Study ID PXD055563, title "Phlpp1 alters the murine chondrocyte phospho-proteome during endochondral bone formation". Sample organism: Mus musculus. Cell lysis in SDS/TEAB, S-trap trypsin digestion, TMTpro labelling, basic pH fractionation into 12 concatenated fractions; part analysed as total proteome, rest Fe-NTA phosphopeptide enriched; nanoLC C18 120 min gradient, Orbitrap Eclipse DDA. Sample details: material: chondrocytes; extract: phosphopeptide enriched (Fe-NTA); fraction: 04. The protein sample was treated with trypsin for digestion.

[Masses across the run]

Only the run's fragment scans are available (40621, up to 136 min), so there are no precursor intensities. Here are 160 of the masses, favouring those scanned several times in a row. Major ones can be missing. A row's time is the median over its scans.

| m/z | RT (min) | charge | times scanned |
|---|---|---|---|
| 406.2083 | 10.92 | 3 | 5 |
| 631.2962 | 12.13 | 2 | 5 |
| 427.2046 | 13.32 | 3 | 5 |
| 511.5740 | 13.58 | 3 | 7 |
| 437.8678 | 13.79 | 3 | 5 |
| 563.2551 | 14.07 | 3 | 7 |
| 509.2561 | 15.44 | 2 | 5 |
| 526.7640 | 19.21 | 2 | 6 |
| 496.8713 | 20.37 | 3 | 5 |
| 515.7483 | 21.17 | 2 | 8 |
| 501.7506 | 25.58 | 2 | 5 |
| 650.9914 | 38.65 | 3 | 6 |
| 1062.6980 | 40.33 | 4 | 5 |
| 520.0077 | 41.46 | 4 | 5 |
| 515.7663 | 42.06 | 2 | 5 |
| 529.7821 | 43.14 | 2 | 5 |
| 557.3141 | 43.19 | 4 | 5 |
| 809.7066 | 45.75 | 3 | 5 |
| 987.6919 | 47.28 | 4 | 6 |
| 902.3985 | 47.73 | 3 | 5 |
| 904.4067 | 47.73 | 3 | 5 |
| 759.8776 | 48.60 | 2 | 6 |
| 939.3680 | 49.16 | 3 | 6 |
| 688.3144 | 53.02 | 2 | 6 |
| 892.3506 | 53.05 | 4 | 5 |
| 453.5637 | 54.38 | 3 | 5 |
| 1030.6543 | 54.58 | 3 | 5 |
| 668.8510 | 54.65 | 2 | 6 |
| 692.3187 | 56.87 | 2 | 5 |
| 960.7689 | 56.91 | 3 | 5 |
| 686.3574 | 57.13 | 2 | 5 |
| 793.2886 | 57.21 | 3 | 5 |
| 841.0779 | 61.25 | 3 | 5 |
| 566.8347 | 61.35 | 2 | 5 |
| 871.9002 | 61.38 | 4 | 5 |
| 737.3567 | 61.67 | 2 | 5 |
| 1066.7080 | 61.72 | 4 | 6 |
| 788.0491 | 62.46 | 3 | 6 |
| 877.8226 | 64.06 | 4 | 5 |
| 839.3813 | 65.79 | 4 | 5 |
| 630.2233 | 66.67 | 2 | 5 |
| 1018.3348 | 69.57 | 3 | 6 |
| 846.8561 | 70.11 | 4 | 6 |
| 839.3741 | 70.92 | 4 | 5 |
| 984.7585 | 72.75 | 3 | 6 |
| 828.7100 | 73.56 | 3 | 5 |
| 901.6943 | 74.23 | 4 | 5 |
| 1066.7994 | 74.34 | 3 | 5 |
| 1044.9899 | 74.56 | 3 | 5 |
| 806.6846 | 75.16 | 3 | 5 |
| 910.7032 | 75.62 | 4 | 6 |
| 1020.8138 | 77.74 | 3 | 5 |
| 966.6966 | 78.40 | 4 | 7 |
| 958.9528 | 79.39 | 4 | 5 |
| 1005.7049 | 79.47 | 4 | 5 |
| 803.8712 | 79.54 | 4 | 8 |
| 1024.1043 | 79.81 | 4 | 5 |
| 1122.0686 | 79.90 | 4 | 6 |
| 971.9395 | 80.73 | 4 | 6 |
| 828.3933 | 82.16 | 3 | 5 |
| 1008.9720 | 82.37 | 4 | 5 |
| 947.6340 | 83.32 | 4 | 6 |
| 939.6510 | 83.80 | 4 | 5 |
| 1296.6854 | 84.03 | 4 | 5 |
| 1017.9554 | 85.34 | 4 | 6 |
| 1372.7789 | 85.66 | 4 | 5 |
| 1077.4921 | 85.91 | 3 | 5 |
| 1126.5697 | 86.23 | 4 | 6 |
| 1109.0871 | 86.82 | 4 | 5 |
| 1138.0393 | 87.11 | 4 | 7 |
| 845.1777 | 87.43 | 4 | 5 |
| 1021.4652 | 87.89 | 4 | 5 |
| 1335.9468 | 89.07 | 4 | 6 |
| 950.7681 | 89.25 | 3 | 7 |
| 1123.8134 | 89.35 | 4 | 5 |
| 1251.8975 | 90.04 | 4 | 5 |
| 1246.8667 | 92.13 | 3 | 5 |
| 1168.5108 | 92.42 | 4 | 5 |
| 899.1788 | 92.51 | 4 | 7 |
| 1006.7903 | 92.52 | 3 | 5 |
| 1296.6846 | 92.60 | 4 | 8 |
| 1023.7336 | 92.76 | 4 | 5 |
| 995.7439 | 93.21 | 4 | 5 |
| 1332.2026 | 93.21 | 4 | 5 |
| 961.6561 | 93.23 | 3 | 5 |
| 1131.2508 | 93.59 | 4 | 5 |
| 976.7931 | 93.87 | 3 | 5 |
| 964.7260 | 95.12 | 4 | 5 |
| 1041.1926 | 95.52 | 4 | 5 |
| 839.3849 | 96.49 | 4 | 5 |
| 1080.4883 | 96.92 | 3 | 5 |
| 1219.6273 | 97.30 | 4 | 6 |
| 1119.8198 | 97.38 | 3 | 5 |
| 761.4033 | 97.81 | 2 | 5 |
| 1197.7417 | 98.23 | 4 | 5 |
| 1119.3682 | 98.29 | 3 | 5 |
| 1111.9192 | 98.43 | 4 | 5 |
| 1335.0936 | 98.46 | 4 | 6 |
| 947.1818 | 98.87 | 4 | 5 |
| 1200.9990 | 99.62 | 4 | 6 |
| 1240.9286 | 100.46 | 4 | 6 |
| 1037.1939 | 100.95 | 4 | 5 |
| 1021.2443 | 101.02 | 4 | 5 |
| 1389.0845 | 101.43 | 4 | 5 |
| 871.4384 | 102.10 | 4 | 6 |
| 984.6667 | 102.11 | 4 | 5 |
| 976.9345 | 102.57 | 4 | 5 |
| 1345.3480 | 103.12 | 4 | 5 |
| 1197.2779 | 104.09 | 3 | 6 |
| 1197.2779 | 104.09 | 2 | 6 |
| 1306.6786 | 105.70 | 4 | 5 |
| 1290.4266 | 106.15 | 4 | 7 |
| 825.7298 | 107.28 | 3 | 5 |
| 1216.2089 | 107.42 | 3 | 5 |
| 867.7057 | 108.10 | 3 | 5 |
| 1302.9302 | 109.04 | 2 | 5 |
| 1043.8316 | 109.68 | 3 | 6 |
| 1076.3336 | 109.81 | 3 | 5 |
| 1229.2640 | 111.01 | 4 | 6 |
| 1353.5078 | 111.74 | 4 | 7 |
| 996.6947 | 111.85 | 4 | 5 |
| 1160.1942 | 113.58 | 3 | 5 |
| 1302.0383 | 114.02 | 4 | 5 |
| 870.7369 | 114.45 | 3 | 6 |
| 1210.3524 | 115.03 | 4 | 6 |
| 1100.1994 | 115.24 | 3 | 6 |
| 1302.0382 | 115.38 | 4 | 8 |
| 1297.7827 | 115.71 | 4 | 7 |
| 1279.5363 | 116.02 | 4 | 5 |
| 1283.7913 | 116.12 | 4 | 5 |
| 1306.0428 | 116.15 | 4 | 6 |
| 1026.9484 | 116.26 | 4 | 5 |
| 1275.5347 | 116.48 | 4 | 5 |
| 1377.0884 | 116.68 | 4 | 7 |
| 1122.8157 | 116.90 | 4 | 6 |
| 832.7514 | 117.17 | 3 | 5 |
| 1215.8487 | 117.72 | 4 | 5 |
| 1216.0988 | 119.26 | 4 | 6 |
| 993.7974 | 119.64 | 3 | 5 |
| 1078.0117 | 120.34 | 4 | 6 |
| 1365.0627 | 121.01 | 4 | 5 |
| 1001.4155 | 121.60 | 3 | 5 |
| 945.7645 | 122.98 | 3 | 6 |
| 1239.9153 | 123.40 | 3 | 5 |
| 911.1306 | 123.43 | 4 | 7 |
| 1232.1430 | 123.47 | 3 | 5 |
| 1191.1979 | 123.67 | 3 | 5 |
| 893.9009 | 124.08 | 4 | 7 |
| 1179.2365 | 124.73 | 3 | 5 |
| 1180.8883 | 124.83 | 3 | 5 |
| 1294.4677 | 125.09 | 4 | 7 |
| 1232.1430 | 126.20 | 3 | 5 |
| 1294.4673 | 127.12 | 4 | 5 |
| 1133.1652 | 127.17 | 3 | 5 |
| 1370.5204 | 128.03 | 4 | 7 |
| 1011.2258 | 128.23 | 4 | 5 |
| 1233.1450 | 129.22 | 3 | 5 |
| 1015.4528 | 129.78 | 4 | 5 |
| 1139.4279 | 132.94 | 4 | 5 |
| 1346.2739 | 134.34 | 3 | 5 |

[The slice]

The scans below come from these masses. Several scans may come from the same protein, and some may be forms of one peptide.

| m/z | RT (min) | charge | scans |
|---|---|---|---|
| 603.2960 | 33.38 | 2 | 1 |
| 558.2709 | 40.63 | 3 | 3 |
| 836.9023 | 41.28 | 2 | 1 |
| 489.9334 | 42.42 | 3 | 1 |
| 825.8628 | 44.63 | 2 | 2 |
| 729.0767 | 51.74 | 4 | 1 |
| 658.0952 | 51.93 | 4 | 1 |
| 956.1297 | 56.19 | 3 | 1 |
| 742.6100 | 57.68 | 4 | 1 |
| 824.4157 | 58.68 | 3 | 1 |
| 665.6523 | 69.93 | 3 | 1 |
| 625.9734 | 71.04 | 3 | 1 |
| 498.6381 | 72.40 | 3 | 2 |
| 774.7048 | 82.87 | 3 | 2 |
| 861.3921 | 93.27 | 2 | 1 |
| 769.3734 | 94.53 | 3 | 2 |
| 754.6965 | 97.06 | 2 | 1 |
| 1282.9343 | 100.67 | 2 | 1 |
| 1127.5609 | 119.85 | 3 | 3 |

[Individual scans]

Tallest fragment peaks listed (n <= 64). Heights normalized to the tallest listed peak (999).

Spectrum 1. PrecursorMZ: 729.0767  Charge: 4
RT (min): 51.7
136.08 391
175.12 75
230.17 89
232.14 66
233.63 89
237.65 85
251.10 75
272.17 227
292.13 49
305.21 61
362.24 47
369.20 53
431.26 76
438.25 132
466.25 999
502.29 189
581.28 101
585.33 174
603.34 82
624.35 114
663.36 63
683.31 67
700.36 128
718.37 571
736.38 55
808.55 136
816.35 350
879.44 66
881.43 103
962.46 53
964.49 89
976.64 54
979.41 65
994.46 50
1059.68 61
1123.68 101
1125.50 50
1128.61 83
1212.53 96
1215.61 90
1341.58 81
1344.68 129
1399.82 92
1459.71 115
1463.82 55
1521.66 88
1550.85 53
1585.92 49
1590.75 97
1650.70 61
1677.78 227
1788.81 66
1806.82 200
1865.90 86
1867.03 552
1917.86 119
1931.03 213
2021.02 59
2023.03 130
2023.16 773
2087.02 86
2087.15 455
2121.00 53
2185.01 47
Fragment ions: immonium Y at 136.08, y1 at 175.12, y2 at 232.14, y4²⁺ at 233.63, int YQ at 292.13, intact tag at 305.21, b1 at 362.24, y3 at 369.20, b2-H3PO4 at 431.26, y4 at 466.25, b3-H3PO4 at 502.29, y5 at 581.28, b4-H3PO4 at 603.34, int DK(tmtpro)D at 663.36, b4-H2O at 683.31, b5-H3PO4 at 718.37, b5 at 816.35, b6-H3PO4 at 881.43, b6 at 979.41, y7 at 1128.61, b18²⁺ at 1341.58, y9 at 1344.68, y10 at 1459.71, y11 at 1590.75, y12 at 1677.78, y13-H2O at 1788.81, y13 at 1806.82, y14-NH3 at 1917.86
First choice: (tmtpro)-GS(ph)ATDYQESMDTDK(tmtpro)DDPHGR - high
Source protein: Basic helix-loop-helix ARNT-like protein 1 (bmal1b, Q6F6D6)

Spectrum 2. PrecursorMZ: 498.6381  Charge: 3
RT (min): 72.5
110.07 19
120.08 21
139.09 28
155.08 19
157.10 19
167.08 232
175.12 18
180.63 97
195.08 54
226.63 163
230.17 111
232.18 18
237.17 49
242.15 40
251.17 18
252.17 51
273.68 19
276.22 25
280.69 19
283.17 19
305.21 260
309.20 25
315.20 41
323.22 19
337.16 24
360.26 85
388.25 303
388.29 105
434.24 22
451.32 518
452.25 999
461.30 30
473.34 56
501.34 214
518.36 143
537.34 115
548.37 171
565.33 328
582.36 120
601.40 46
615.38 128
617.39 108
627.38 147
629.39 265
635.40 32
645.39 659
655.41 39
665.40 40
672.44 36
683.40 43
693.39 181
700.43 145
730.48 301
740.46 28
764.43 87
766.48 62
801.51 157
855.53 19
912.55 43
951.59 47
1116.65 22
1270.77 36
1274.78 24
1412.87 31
Fragment ions: immonium H at 110.07, intact tag at 305.21, y1 at 451.32, b1 at 452.25, b2-CH4SO at 501.34, a2 at 537.34, b2 at 565.33, y5-NH3 at 912.55
First choice: (tmtpro)-M(ox)LLDHLK(tmtpro) - fairly high
Source protein: Synapse defective 1, Rho GTPase, homolog 2 (C. elegans) (Syde2, E9PUP1)

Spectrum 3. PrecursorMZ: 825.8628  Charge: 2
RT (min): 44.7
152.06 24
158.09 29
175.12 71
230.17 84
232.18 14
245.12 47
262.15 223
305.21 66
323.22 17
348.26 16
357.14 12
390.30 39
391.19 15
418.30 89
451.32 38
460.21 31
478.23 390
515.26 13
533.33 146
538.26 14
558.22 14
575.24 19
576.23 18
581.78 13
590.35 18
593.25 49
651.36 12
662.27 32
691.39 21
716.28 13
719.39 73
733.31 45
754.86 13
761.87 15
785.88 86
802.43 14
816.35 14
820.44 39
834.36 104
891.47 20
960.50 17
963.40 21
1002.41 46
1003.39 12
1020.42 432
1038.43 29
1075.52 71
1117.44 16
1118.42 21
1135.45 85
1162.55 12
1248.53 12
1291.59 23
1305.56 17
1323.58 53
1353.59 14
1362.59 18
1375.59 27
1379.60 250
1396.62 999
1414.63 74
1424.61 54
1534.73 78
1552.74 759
Fragment ions: y1-NH3 at 158.09, y1 at 175.12, y2-NH3 at 245.12, y2 at 262.15, intact tag at 305.21, a1 at 390.30, y3 at 391.19, b1 at 418.30, y4-H2O at 460.21, y4 at 478.23, b2 at 533.33, y5-H2O at 575.24, y5-NH3 at 576.23, b3 at 590.35, y5 at 593.25, y6-H3PO4 at 662.27, a4 at 691.39, b4 at 719.39, y7-H3PO4 at 733.31, b5-H2O at 802.43, b5 at 820.44, y8-H3PO4 at 834.36, b6 at 891.47, b7-H3PO4 at 960.50, y9-H3PO4 at 963.40, y10-H3PO4 at 1020.42, b8-H3PO4 at 1075.52, y11-H3PO4 at 1135.45, b9-H3PO4 at 1162.55, b10-H3PO4 at 1291.59
First choice: (tmtpro)-LDGETAS(ph)DSESR - high
Source protein: Phosphatidate cytidylyltransferase 2 (Cds2, Q99L43)

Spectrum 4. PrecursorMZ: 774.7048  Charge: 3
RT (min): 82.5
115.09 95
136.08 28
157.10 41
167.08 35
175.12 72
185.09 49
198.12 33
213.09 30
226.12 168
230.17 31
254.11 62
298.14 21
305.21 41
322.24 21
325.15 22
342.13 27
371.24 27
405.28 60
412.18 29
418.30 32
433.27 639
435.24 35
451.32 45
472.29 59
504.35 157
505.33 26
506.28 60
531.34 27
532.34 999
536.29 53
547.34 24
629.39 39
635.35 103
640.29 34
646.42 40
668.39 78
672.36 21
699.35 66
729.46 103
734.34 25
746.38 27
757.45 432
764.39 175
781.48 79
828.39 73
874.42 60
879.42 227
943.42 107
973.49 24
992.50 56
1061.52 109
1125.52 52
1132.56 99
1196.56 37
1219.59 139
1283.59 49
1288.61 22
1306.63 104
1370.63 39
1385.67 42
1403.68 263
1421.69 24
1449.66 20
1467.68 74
Fragment ions: immonium Y at 136.08, int PS-CO at 157.10, int PS-H2O at 167.08, y1 at 175.12, int PS at 185.09, int PQ-CO at 198.12, int PQ at 226.12, intact tag at 305.21, y3-CH4SO at 371.24, a1 at 405.28, b1 at 433.27, y3 at 435.24, y4-CH4SO at 472.29, a2 at 504.35, b2 at 532.34, y4 at 536.29, b3 at 629.39, y5-CH4SO at 635.35, y5 at 699.35, a4 at 729.46, y13-H3PO4²⁺ at 734.34, b4 at 757.45, y6-CH4SO at 764.39, y6 at 828.39, y7-CH4SO at 879.42, y7 at 943.42, y8-CH4SO at 992.50, y9-H3PO4 at 1125.52, y10-H3PO4 at 1196.56, y11-H3PO4 at 1283.59, y12-H3PO4 at 1370.63, y13-H3PO4 at 1467.68
First choice: (tmtpro)-QVPQPSSAS(ph)LDEYTLM(ox)R - fairly high; else (tmtpro)-QVPQPSS(ph)ASLDEYTLM(ox)R - very low
Same sequence; the site is what is uncertain.
Source protein: Insulin receptor substrate 2 (Irs2, P81122)

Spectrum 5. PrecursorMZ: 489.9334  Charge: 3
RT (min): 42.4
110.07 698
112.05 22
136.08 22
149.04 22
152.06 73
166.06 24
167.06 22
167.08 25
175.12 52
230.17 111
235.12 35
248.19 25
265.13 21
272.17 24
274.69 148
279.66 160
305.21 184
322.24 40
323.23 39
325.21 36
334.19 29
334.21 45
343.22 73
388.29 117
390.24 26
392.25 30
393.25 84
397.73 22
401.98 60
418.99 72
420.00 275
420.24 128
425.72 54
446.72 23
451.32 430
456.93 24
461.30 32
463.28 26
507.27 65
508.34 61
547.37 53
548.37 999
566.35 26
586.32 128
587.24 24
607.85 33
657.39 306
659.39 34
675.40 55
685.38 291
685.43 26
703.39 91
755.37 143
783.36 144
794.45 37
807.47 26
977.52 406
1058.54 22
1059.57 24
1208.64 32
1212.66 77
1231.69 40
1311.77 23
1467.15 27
Fragment ions: immonium H at 110.07, int HP at 235.12, y2²⁺ at 274.69, intact tag at 305.21, int PVH at 334.19, y3²⁺ at 343.22, a1 at 392.25, b1 at 420.24, y1 at 451.32, y2 at 548.37, b3-H3PO4 at 586.32, b2 at 587.24, b4-H3PO4 at 685.38, y3 at 685.43, a4 at 755.37, b4 at 783.36
First choice: (tmtpro)-DS(ph)PVHPK(tmtpro) - high
Source protein: Jouberin (Ahi1, Q8K3E5)

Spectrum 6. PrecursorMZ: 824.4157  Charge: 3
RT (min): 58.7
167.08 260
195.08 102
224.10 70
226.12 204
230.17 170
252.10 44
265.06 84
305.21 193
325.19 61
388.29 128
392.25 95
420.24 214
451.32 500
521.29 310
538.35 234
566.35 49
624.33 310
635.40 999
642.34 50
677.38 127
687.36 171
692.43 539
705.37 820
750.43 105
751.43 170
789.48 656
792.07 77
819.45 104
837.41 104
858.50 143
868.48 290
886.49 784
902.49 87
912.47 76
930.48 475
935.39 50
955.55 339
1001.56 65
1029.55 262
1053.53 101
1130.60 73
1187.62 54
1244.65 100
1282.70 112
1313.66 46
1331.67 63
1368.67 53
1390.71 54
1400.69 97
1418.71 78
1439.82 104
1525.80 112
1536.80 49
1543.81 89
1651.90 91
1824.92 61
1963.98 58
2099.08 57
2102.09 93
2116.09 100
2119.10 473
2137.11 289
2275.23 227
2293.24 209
Fragment ions: int PQ at 226.12, int PS(ph) at 265.06, intact tag at 305.21, int PQV at 325.19, a1 at 392.25, b1 at 420.24, y1 at 451.32, b2 at 521.29, y2 at 538.35, y3 at 635.40, a4 at 677.38, b4-H2O at 687.36, y4 at 692.43, b4 at 705.37, y5 at 789.48, y6-H3PO4 at 858.50, a6 at 902.49, b6-H2O at 912.47, b6 at 930.48, y7-H3PO4 at 955.55, a7 at 1001.56, b7 at 1029.55, y7 at 1053.53, b8 at 1130.60, b9 at 1187.62, b10 at 1244.65, b11-H2O at 1313.66, b11 at 1331.67, a12 at 1390.71, b12-H2O at 1400.69, b12 at 1418.71
First choice: (tmtpro)-DTPSPQVTGGSSPS(ph)PGPSK(tmtpro) - high
Source protein: Microtubule-associated tumor suppressor 1 homolog (Mtus1, Q5HZI1)

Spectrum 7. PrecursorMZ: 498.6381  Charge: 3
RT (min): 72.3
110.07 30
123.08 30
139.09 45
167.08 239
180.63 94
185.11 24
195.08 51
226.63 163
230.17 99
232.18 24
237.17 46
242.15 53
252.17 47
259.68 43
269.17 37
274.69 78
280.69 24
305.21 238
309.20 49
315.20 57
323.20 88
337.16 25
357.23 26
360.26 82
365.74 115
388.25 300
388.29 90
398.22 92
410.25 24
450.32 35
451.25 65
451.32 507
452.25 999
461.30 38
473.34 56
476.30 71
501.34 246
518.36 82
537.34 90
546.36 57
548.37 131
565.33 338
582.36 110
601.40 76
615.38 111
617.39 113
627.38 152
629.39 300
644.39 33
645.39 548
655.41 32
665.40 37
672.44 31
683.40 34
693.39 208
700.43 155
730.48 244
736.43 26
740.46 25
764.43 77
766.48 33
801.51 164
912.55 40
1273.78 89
The same precursor as scan 2 and at about the same time. The peaks in common include that scan's b1, b2 and y1.
Fragment ions: immonium H at 110.07, intact tag at 305.21, y1 at 451.32, b1 at 452.25, b2-CH4SO at 501.34, a2 at 537.34, b2 at 565.33, y5-NH3 at 912.55
First choice: (tmtpro)-M(ox)LLDHLK(tmtpro) - fairly high
Source protein: Synapse defective 1, Rho GTPase, homolog 2 (C. elegans) (Syde2, E9PUP1)

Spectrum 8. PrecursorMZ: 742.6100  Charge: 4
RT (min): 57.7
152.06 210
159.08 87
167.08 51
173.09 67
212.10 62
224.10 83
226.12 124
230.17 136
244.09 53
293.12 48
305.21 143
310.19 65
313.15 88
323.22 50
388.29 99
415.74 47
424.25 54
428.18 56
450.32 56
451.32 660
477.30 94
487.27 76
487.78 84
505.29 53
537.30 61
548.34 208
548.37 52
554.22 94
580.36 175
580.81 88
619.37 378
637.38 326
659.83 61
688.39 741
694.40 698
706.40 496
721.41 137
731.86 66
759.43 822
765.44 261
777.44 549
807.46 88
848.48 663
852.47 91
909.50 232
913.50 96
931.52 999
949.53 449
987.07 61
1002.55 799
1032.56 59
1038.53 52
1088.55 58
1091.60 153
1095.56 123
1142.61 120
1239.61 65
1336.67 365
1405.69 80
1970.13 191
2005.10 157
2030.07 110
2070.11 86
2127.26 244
Fragment ions: int AS at 159.08, int AT at 173.09, int GEG at 244.09, intact tag at 305.21, y3-H2O²⁺ at 310.19, int PGSGE at 428.18, y1 at 451.32, b2 at 477.30, b3 at 548.34, y2 at 580.36, b4 at 619.37, y3 at 637.38, y12-H2O²⁺ at 659.83, b5-H2O at 688.39, y4 at 694.40, b5 at 706.40, y14-H3PO4²⁺ at 731.86, b6-H2O at 759.43, y5 at 765.44, b6 at 777.44, b7 at 848.48, y6 at 852.47, y7 at 909.50, b8-H2O at 931.52, b8 at 949.53, b9-H2O at 1002.55, y8 at 1038.53, b10 at 1091.60, y9 at 1095.56, y11 at 1239.61, y12 at 1336.67, y13-H3PO4 at 1405.69
First choice: (tmtpro)-TAAASAATAASAASGS(ph)PGSGEGSAGGEK(tmtpro) - low; else (tmtpro)-TAAASAATAAS(ph)AASGSPGSGEGSAGGEK(tmtpro) - low
Same sequence; the site is what is uncertain.
Source protein: Transcription intermediary factor 1-beta (Trim28, Q62318)

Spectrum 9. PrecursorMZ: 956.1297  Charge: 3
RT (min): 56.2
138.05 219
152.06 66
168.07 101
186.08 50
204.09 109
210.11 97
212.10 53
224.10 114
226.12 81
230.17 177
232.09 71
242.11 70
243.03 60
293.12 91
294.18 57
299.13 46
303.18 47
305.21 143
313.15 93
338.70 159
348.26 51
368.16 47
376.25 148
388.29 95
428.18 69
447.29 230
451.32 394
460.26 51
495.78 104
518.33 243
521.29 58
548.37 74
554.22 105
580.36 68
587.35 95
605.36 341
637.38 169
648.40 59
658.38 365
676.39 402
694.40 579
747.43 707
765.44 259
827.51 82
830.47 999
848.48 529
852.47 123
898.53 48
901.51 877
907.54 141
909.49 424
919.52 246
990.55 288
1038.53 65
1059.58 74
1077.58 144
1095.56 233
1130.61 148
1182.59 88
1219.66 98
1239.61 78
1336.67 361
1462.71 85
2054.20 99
Fragment ions: int PGS-H2O at 224.10, int PGS at 242.11, int PGSG at 299.13, intact tag at 305.21, y4-H2O²⁺ at 338.70, a1 at 348.26, b1 at 376.25, int PGSGE at 428.18, b2 at 447.29, y1 at 451.32, b3 at 518.33, y2 at 580.36, b4-H2O at 587.35, b4 at 605.36, y3 at 637.38, a5 at 648.40, b5-H2O at 658.38, b5 at 676.39, y4 at 694.40, b6 at 747.43, y5 at 765.44, b7-H2O at 830.47, b7 at 848.48, y6 at 852.47, b8-H2O at 901.51, y7 at 909.49, b8 at 919.52, b9 at 990.55, y8 at 1038.53, b10-H2O at 1059.58, b10 at 1077.58, y9 at 1095.56, b11-H2O at 1130.61, y10 at 1182.59, b12 at 1219.66, y11 at 1239.61, y12 at 1336.67, y14-H3PO4 at 1462.71
First choice: (tmtpro)-AAASAATAASAASGS(ph)PGSGEGSAGGEK(tmtpro) - fairly high; else (tmtpro)-AAASAATAASAAS(ph)GSPGSGEGSAGGEK(tmtpro) - very low
Same sequence; the site is what is uncertain.
Source protein: Transcription intermediary factor 1-beta (Trim28, Q62318)

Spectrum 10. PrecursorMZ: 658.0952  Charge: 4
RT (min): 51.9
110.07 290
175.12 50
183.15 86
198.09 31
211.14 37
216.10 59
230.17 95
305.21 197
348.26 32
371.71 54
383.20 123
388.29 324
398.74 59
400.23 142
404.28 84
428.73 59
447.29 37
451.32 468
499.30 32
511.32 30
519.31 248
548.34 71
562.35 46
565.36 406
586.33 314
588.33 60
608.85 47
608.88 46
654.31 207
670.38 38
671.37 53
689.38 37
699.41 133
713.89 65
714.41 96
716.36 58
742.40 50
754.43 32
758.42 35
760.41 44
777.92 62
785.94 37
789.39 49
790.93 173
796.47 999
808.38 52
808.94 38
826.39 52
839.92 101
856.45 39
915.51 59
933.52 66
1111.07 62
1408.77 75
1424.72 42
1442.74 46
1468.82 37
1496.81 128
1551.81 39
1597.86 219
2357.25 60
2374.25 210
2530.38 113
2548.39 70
Fragment ions: immonium H at 110.07, y1 at 175.12, intact tag at 305.21, y4-NH3 at 383.20, y8²⁺ at 398.74, y4 at 400.23, b3-H3PO4²⁺ at 447.29, y5 at 499.30, b4-H3PO4²⁺ at 511.32, y6 at 586.33, b8-H3PO4²⁺ at 670.38, y7 at 699.41, b9-H3PO4²⁺ at 713.89, b10-H2O²⁺ at 789.39, y8 at 796.47, b11-H2O²⁺ at 839.92, y9-H2O at 915.51, y9 at 933.52, b19-H3PO4 at 2357.25
First choice: (tmtpro)-S(ph)K(tmtpro)SQSSGSSATHPISVPGAR - low; else (tmtpro)-SK(tmtpro)S(ph)QSSGSSATHPISVPGAR - low
Same sequence; the site is what is uncertain.
Source protein: Insulin receptor substrate 2 (Irs2, P81122)

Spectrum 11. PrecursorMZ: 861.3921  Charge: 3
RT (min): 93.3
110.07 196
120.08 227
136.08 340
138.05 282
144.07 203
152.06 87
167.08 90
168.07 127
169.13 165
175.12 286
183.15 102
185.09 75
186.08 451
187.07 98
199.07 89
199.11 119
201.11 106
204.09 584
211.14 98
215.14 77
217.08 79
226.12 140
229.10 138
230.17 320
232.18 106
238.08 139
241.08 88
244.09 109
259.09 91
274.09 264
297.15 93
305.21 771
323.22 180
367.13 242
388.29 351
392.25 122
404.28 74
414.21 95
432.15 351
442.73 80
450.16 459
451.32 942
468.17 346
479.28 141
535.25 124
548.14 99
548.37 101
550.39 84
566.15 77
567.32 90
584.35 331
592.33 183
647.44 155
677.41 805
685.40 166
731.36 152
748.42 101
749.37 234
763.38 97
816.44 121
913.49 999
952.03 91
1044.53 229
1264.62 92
Fragment ions: immonium Y at 136.08, y1 at 175.12, int PGA at 226.12, int GAD at 244.09, int PGAA at 297.15, intact tag at 305.21, b1 at 392.25, b2 at 479.28, y6-NH3 at 567.32, y6 at 584.35, y7 at 685.40, b5-H3PO4 at 749.37, y8 at 816.44, y9 at 913.49, y10 at 1044.53, y12 at 1264.62
First choice: (tmtpro)-SSSS(ph)NLGADDGYMPMTPGAALR - low; else (tmtpro)-SSS(ph)SNLGADDGYMPMTPGAALR - low
Same sequence; the site is what is uncertain.
Source protein: Insulin receptor substrate 2 (Irs2, P81122)

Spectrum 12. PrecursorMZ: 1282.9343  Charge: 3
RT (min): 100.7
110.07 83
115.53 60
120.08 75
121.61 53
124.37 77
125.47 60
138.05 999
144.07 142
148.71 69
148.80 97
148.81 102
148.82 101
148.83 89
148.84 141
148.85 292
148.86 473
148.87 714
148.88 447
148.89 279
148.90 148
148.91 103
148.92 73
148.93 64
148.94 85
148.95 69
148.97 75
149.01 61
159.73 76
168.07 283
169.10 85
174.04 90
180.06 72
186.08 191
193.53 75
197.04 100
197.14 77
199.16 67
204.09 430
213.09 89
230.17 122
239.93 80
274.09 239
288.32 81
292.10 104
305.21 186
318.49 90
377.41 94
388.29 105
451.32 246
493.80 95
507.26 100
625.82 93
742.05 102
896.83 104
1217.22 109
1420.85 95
Fragment ions: -
First choice: no reliable match

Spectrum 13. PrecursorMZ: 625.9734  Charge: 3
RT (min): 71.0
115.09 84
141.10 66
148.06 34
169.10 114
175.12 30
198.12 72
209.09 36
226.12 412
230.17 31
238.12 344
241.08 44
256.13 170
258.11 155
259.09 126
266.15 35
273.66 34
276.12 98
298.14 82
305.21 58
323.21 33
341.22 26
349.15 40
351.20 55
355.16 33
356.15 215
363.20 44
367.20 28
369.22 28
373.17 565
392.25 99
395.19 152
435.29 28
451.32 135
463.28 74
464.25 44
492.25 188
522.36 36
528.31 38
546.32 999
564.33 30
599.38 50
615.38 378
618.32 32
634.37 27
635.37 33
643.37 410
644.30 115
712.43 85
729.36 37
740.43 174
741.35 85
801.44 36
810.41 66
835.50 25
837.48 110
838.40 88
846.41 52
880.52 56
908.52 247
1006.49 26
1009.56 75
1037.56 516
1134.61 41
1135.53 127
Fragment ions: int PA-CO at 141.10, y1 at 148.06, int PA at 169.10, int PQ-CO at 198.12, int PQ at 226.12, int PAS-H2O at 238.12, int PAS at 256.13, y2-H2O at 258.11, y2-NH3 at 259.09, int PPA at 266.15, y2 at 276.12, int PAE at 298.14, intact tag at 305.21, y3-H2O at 355.16, y3-NH3 at 356.15, int PPPA at 363.20, y3 at 373.17, b1 at 392.25, int PPAE at 395.19, a2 at 435.29, b2 at 463.28, int PPPAE at 492.25, b3-H3PO4 at 546.32, b4-H3PO4 at 643.37, b3 at 644.30, b5-H3PO4 at 740.43, b4 at 741.35, a5 at 810.41, b6-H3PO4 at 837.48, b5 at 838.40, b7-H3PO4 at 908.52, b7 at 1006.49, b8-H3PO4 at 1037.56, b9-H3PO4 at 1134.61, b8 at 1135.53
First choice: (tmtpro)-SAT(ph)PPPAEPASLPQE - high
Source protein: Ras GTPase-activating protein-binding protein 2 (G3bp2, P97379)

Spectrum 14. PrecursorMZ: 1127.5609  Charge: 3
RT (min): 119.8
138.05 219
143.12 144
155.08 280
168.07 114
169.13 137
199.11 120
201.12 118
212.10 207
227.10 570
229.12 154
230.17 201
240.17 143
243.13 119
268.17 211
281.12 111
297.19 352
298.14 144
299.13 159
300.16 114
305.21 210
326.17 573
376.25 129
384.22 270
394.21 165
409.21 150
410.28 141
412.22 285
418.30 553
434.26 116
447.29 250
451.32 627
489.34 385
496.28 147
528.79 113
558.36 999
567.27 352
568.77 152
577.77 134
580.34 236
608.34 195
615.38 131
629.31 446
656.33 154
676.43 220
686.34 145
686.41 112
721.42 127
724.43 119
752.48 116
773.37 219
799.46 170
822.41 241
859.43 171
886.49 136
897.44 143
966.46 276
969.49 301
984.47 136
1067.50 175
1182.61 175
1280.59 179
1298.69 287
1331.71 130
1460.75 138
Fragment ions: int GPG at 212.10, int VAP at 268.17, int APE at 298.14, int SGPG at 299.13, int GLE at 300.16, intact tag at 305.21, int PEV at 326.17, b1 at 418.30, b2 at 489.34, int PGILD at 496.28, b3-H3PO4 at 558.36, y6 at 629.31, b3 at 656.33, y7 at 686.34, y8 at 773.37, b6-H3PO4 at 799.46, b5-H2O at 822.41, b7-H3PO4 at 886.49, b6 at 897.44, b7-H2O at 966.46, y10 at 969.49, b7 at 984.47, b8-H2O at 1067.50, b12-H3PO4 at 1331.71, b13-H3PO4 at 1460.75
First choice: (tmtpro)-LAS(ph)PSGSTSSGLEVVAPEVTSAPVSGPGILDD - fairly high
Source protein: Transcription intermediary factor 1-beta (Trim28, Q62318)

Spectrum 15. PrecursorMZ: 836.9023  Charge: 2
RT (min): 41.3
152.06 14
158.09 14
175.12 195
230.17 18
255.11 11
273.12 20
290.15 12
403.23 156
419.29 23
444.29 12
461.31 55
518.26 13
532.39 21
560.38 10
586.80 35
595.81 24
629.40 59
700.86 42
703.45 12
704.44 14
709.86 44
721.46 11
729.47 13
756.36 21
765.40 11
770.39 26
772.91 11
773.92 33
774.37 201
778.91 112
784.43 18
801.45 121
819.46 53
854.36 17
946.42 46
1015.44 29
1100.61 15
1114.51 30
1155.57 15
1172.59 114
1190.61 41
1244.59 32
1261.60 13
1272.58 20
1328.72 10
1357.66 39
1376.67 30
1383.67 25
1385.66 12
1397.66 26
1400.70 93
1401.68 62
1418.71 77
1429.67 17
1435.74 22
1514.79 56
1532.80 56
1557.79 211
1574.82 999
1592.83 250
Fragment ions: y1-NH3 at 158.09, y1 at 175.12, y2-NH3 at 273.12, y2 at 290.15, y3 at 403.23, b1 at 461.31, y4 at 518.26, a2 at 532.39, b2 at 560.38, b9-H3PO4²⁺ at 586.80, b3-H3PO4 at 629.40, b11-H3PO4²⁺ at 700.86, y7-H2O at 756.36, y7 at 774.37, b5-H3PO4 at 801.45, y9 at 946.42, y10-H3PO4 at 1015.44, y11-H3PO4 at 1114.51, b9-H3PO4 at 1172.59, b10 at 1383.67, b11-H3PO4 at 1400.70
First choice: (tmtpro)-RVS(ph)GDGAQDLDR - high
Source protein: Insulin receptor substrate 2 (Irs2, P81122)

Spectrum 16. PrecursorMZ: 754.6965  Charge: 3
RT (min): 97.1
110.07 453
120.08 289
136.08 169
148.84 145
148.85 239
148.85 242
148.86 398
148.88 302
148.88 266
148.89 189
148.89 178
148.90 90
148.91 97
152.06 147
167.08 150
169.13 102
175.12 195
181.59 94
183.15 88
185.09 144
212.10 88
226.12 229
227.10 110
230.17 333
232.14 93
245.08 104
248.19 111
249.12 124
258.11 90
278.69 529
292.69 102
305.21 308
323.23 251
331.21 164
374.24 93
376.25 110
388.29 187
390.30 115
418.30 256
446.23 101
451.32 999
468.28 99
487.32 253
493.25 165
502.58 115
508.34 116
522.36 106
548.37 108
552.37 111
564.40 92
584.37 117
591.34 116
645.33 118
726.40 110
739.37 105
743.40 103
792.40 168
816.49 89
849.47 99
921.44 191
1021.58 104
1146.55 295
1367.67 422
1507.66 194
Fragment ions: immonium F at 120.08, immonium Y at 136.08, y1 at 175.12, y2 at 232.14, intact tag at 305.21, y3 at 331.21, a1 at 390.30, b1 at 418.30, y4 at 446.23, b2-H3PO4 at 487.32, b3-H3PO4 at 584.37, y6 at 645.33, y7 at 792.40, y8 at 921.44, y10 at 1146.55
First choice: (tmtpro)-LS(ph)PPYSSPQEFAQDVGR - fairly high
Source protein: Transcription intermediary factor 1-beta (Trim28, Q62318)

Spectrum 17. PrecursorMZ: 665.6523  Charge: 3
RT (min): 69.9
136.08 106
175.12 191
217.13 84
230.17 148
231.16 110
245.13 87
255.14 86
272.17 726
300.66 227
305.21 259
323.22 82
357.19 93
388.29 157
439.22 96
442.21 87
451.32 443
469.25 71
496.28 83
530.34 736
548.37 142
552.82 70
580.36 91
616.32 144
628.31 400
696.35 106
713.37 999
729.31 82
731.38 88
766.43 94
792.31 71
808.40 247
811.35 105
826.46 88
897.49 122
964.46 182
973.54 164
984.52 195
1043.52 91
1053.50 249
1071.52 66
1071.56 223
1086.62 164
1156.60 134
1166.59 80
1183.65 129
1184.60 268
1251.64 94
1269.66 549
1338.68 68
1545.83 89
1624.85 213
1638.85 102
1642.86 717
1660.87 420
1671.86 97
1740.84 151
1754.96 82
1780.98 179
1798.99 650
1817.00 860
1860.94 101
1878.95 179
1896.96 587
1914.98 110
Fragment ions: y1 at 175.12, int PF-CO at 217.13, b1²⁺ at 231.16, int PF at 245.13, y2-NH3 at 255.14, y2 at 272.17, intact tag at 305.21, y6-H3PO4²⁺ at 357.19, y4-H3PO4 at 469.25, b2-H3PO4 at 530.34, y5-H3PO4 at 616.32, b2 at 628.31, y6-H3PO4 at 713.37, b4-H2O at 808.40, y6 at 811.35, y7-H3PO4 at 826.46, y8-H3PO4 at 897.49, b7-H3PO4 at 973.54, y9-H3PO4 at 984.52, a7 at 1043.52, b7-H2O at 1053.50, b7 at 1071.52, y10-H3PO4 at 1071.56, b8-H3PO4 at 1086.62, a8 at 1156.60, b8-H2O at 1166.59, b8 at 1184.60, y12-H3PO4 at 1269.66
First choice: (tmtpro)-RS(ph)PTSSAIPFQS(ph)PR - high
Source protein: Microtubule-associated tumor suppressor 1 homolog (Mtus1, Q5HZI1)

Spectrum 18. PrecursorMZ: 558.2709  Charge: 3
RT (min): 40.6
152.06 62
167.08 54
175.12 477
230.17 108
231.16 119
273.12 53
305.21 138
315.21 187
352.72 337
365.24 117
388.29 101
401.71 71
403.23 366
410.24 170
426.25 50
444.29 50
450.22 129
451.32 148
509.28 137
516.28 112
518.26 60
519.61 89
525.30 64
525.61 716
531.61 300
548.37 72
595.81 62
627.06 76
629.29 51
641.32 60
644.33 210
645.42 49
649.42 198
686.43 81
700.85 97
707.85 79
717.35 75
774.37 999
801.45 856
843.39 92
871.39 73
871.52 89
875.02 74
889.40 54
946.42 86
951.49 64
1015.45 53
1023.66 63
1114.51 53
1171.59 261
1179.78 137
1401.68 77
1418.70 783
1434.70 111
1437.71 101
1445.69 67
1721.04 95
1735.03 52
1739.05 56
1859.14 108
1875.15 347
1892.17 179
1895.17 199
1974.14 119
The same neutral mass as scan 15, in a different charge state. The peaks in common include that scan's y1, y3, y4, y7 and y9.
Fragment ions: y1 at 175.12, b1²⁺ at 231.16, y2-NH3 at 273.12, intact tag at 305.21, b3-H3PO4²⁺ at 315.21, y3 at 403.23, b5²⁺ at 450.22, y4 at 518.26, prec-H3PO4³⁺ at 525.61, y5-NH3 at 629.29, b4-H3PO4 at 686.43, b11-H3PO4²⁺ at 700.85, y6 at 717.35, y7 at 774.37, b5-H3PO4 at 801.45, y8-H2O at 871.39, y8 at 889.40, y9 at 946.42, y10-H3PO4 at 1015.45, y11-H3PO4 at 1114.51
First choice: (tmtpro)-RVS(ph)GDGAQDLDR - high
Source protein: Insulin receptor substrate 2 (Irs2, P81122)

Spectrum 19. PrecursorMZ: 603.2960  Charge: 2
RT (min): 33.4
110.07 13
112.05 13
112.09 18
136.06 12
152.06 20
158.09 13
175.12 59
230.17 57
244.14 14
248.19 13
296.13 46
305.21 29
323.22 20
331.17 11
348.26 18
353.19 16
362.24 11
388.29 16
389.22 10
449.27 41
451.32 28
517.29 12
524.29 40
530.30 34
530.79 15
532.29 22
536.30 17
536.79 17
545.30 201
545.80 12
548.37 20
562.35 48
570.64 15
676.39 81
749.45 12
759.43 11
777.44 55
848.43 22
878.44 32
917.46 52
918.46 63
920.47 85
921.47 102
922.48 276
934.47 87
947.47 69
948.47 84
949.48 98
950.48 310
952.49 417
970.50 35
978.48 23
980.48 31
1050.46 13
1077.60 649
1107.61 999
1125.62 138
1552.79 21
Fragment ions: immonium R-NH3 at 112.09, y1-NH3 at 158.09, y1 at 175.12, y2-H3PO4 at 244.14, intact tag at 305.21, y3-H3PO4 at 331.17, b1 at 362.24, b2 at 449.27, b3 at 562.35, b4 at 676.39, a5 at 749.45, b5-H2O at 759.43, b5 at 777.44
First choice: (tmtpro)-GSLNTSS(ph)R - medium; else (tmtpro)-GSLNTS(ph)SR - very low
Same sequence; the site is what is uncertain.
Source protein: Protein WWC2 (Wwc2, Q6NXJ0)

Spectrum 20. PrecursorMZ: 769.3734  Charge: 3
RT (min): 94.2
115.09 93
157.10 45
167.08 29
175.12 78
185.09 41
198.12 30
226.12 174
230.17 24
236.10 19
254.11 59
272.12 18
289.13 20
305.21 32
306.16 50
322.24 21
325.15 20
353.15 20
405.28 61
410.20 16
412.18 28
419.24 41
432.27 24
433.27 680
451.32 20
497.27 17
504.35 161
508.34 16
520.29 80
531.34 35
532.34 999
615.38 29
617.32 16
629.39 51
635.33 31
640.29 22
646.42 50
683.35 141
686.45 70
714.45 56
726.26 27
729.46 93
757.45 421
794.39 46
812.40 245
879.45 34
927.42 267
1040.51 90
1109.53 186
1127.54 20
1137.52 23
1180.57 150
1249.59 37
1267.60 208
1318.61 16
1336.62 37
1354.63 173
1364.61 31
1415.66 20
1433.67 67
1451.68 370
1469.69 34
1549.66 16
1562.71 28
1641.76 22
Against scan 4, this peptide measures about 15.99 Da lighter. Shared peaks include scan 4's b1, b2, b3, b4 and y1. Shifted by that mass: that scan's y3 to 419.24, y4 to 520.29, y5 to 683.35, y6 to 812.40, y7 to 927.42.
Fragment ions: int PS-CO at 157.10, int PS-H2O at 167.08, y1 at 175.12, int PS at 185.09, int PQ-CO at 198.12, int PQ at 226.12, int PSS-H2O at 254.11, int PSS at 272.12, y2-NH3 at 289.13, intact tag at 305.21, y2 at 306.16, a1 at 405.28, int PQPS at 410.20, y3 at 419.24, b1 at 433.27, a2 at 504.35, y4 at 520.29, b2 at 532.34, b3 at 629.39, y5 at 683.35, a4 at 729.46, b4 at 757.45, y6-H2O at 794.39, y6 at 812.40, y7 at 927.42, y8 at 1040.51, y9-H3PO4 at 1109.53, y10-H3PO4 at 1180.57, b9-NH3 at 1249.59, y11-H3PO4 at 1267.60, y12-H3PO4 at 1354.63, y13-H3PO4 at 1451.68, y13 at 1549.66
First choice: (tmtpro)-QVPQPSSAS(ph)LDEYTLMR - low; else (tmtpro)-QVPQPSS(ph)ASLDEYTLMR - very low; else (tmtpro)-QVPQPS(ph)SASLDEYTLMR - very low
Same sequence; the site is what is uncertain.
Source protein: Insulin receptor substrate 2 (Irs2, P81122)

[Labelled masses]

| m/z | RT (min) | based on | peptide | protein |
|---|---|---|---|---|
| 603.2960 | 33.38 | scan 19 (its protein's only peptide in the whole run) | (tmtpro)-GSLNTSS(ph)R (site uncertain) | Wwc2 (rests on one peptide) |
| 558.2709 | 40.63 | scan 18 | (tmtpro)-RVS(ph)GDGAQDLDR | Irs2 |
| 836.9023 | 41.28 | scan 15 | (tmtpro)-RVS(ph)GDGAQDLDR | Irs2 |
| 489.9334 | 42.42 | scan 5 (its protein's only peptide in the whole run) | (tmtpro)-DS(ph)PVHPK(tmtpro) | Ahi1 (rests on one peptide) |
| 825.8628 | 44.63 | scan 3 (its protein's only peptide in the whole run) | (tmtpro)-LDGETAS(ph)DSESR | Cds2 (rests on one peptide) |
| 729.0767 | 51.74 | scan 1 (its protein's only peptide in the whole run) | (tmtpro)-GS(ph)ATDYQESMDTDK(tmtpro)DDPHGR | bmal1b (rests on one peptide) |
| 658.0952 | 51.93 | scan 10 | (tmtpro)-S(ph)K(tmtpro)SQSSGSSATHPISVPGAR (site uncertain) | Irs2 |
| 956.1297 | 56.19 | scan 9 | (tmtpro)-AAASAATAASAASGS(ph)PGSGEGSAGGEK(tmtpro) (site uncertain) | Trim28 |
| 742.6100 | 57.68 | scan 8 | (tmtpro)-TAAASAATAASAASGS(ph)PGSGEGSAGGEK(tmtpro) (site uncertain) | Trim28 |
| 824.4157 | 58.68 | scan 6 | (tmtpro)-DTPSPQVTGGSSPS(ph)PGPSK(tmtpro) | Mtus1 |
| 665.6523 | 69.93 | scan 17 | (tmtpro)-RS(ph)PTSSAIPFQS(ph)PR | Mtus1 |
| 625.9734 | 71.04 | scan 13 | (tmtpro)-SAT(ph)PPPAEPASLPQE | G3bp2 |
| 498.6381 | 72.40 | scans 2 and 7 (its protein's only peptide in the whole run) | (tmtpro)-M(ox)LLDHLK(tmtpro) | Syde2 (rests on one peptide) |
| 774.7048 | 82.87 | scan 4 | (tmtpro)-QVPQPSSAS(ph)LDEYTLM(ox)R (site uncertain) | Irs2 |
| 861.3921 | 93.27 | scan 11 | (tmtpro)-SSSS(ph)NLGADDGYMPMTPGAALR (site uncertain) | Irs2 |
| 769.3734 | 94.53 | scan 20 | (tmtpro)-QVPQPSSAS(ph)LDEYTLMR (site uncertain) | Irs2 |
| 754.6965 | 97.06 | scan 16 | (tmtpro)-LS(ph)PPYSSPQEFAQDVGR | Trim28 |
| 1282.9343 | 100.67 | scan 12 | unlabelled | - |
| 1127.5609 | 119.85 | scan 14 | (tmtpro)-LAS(ph)PSGSTSSGLEVVAPEVTSAPVSGPGILDD | Trim28 |

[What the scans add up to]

- Scans 4, 10, 11, 15, 18 and 20: 4 peptides of Insulin receptor substrate 2 (Irs2, P81122). These scans cover residues 301-320, 554-565, 582-598 and 638-659 of its 1321 residues.
- Scans 6 and 17: 2 peptides of Microtubule-associated tumor suppressor 1 homolog (Mtus1, Q5HZI1). These scans cover residues 522-540 and 1184-1197 of its 1210 residues.
- Scans 8, 9, 14 and 16: 4 peptides of Transcription intermediary factor 1-beta (Trim28, Q62318). These scans cover residues 8-35, 592-623 and 751-767 of its 834 residues.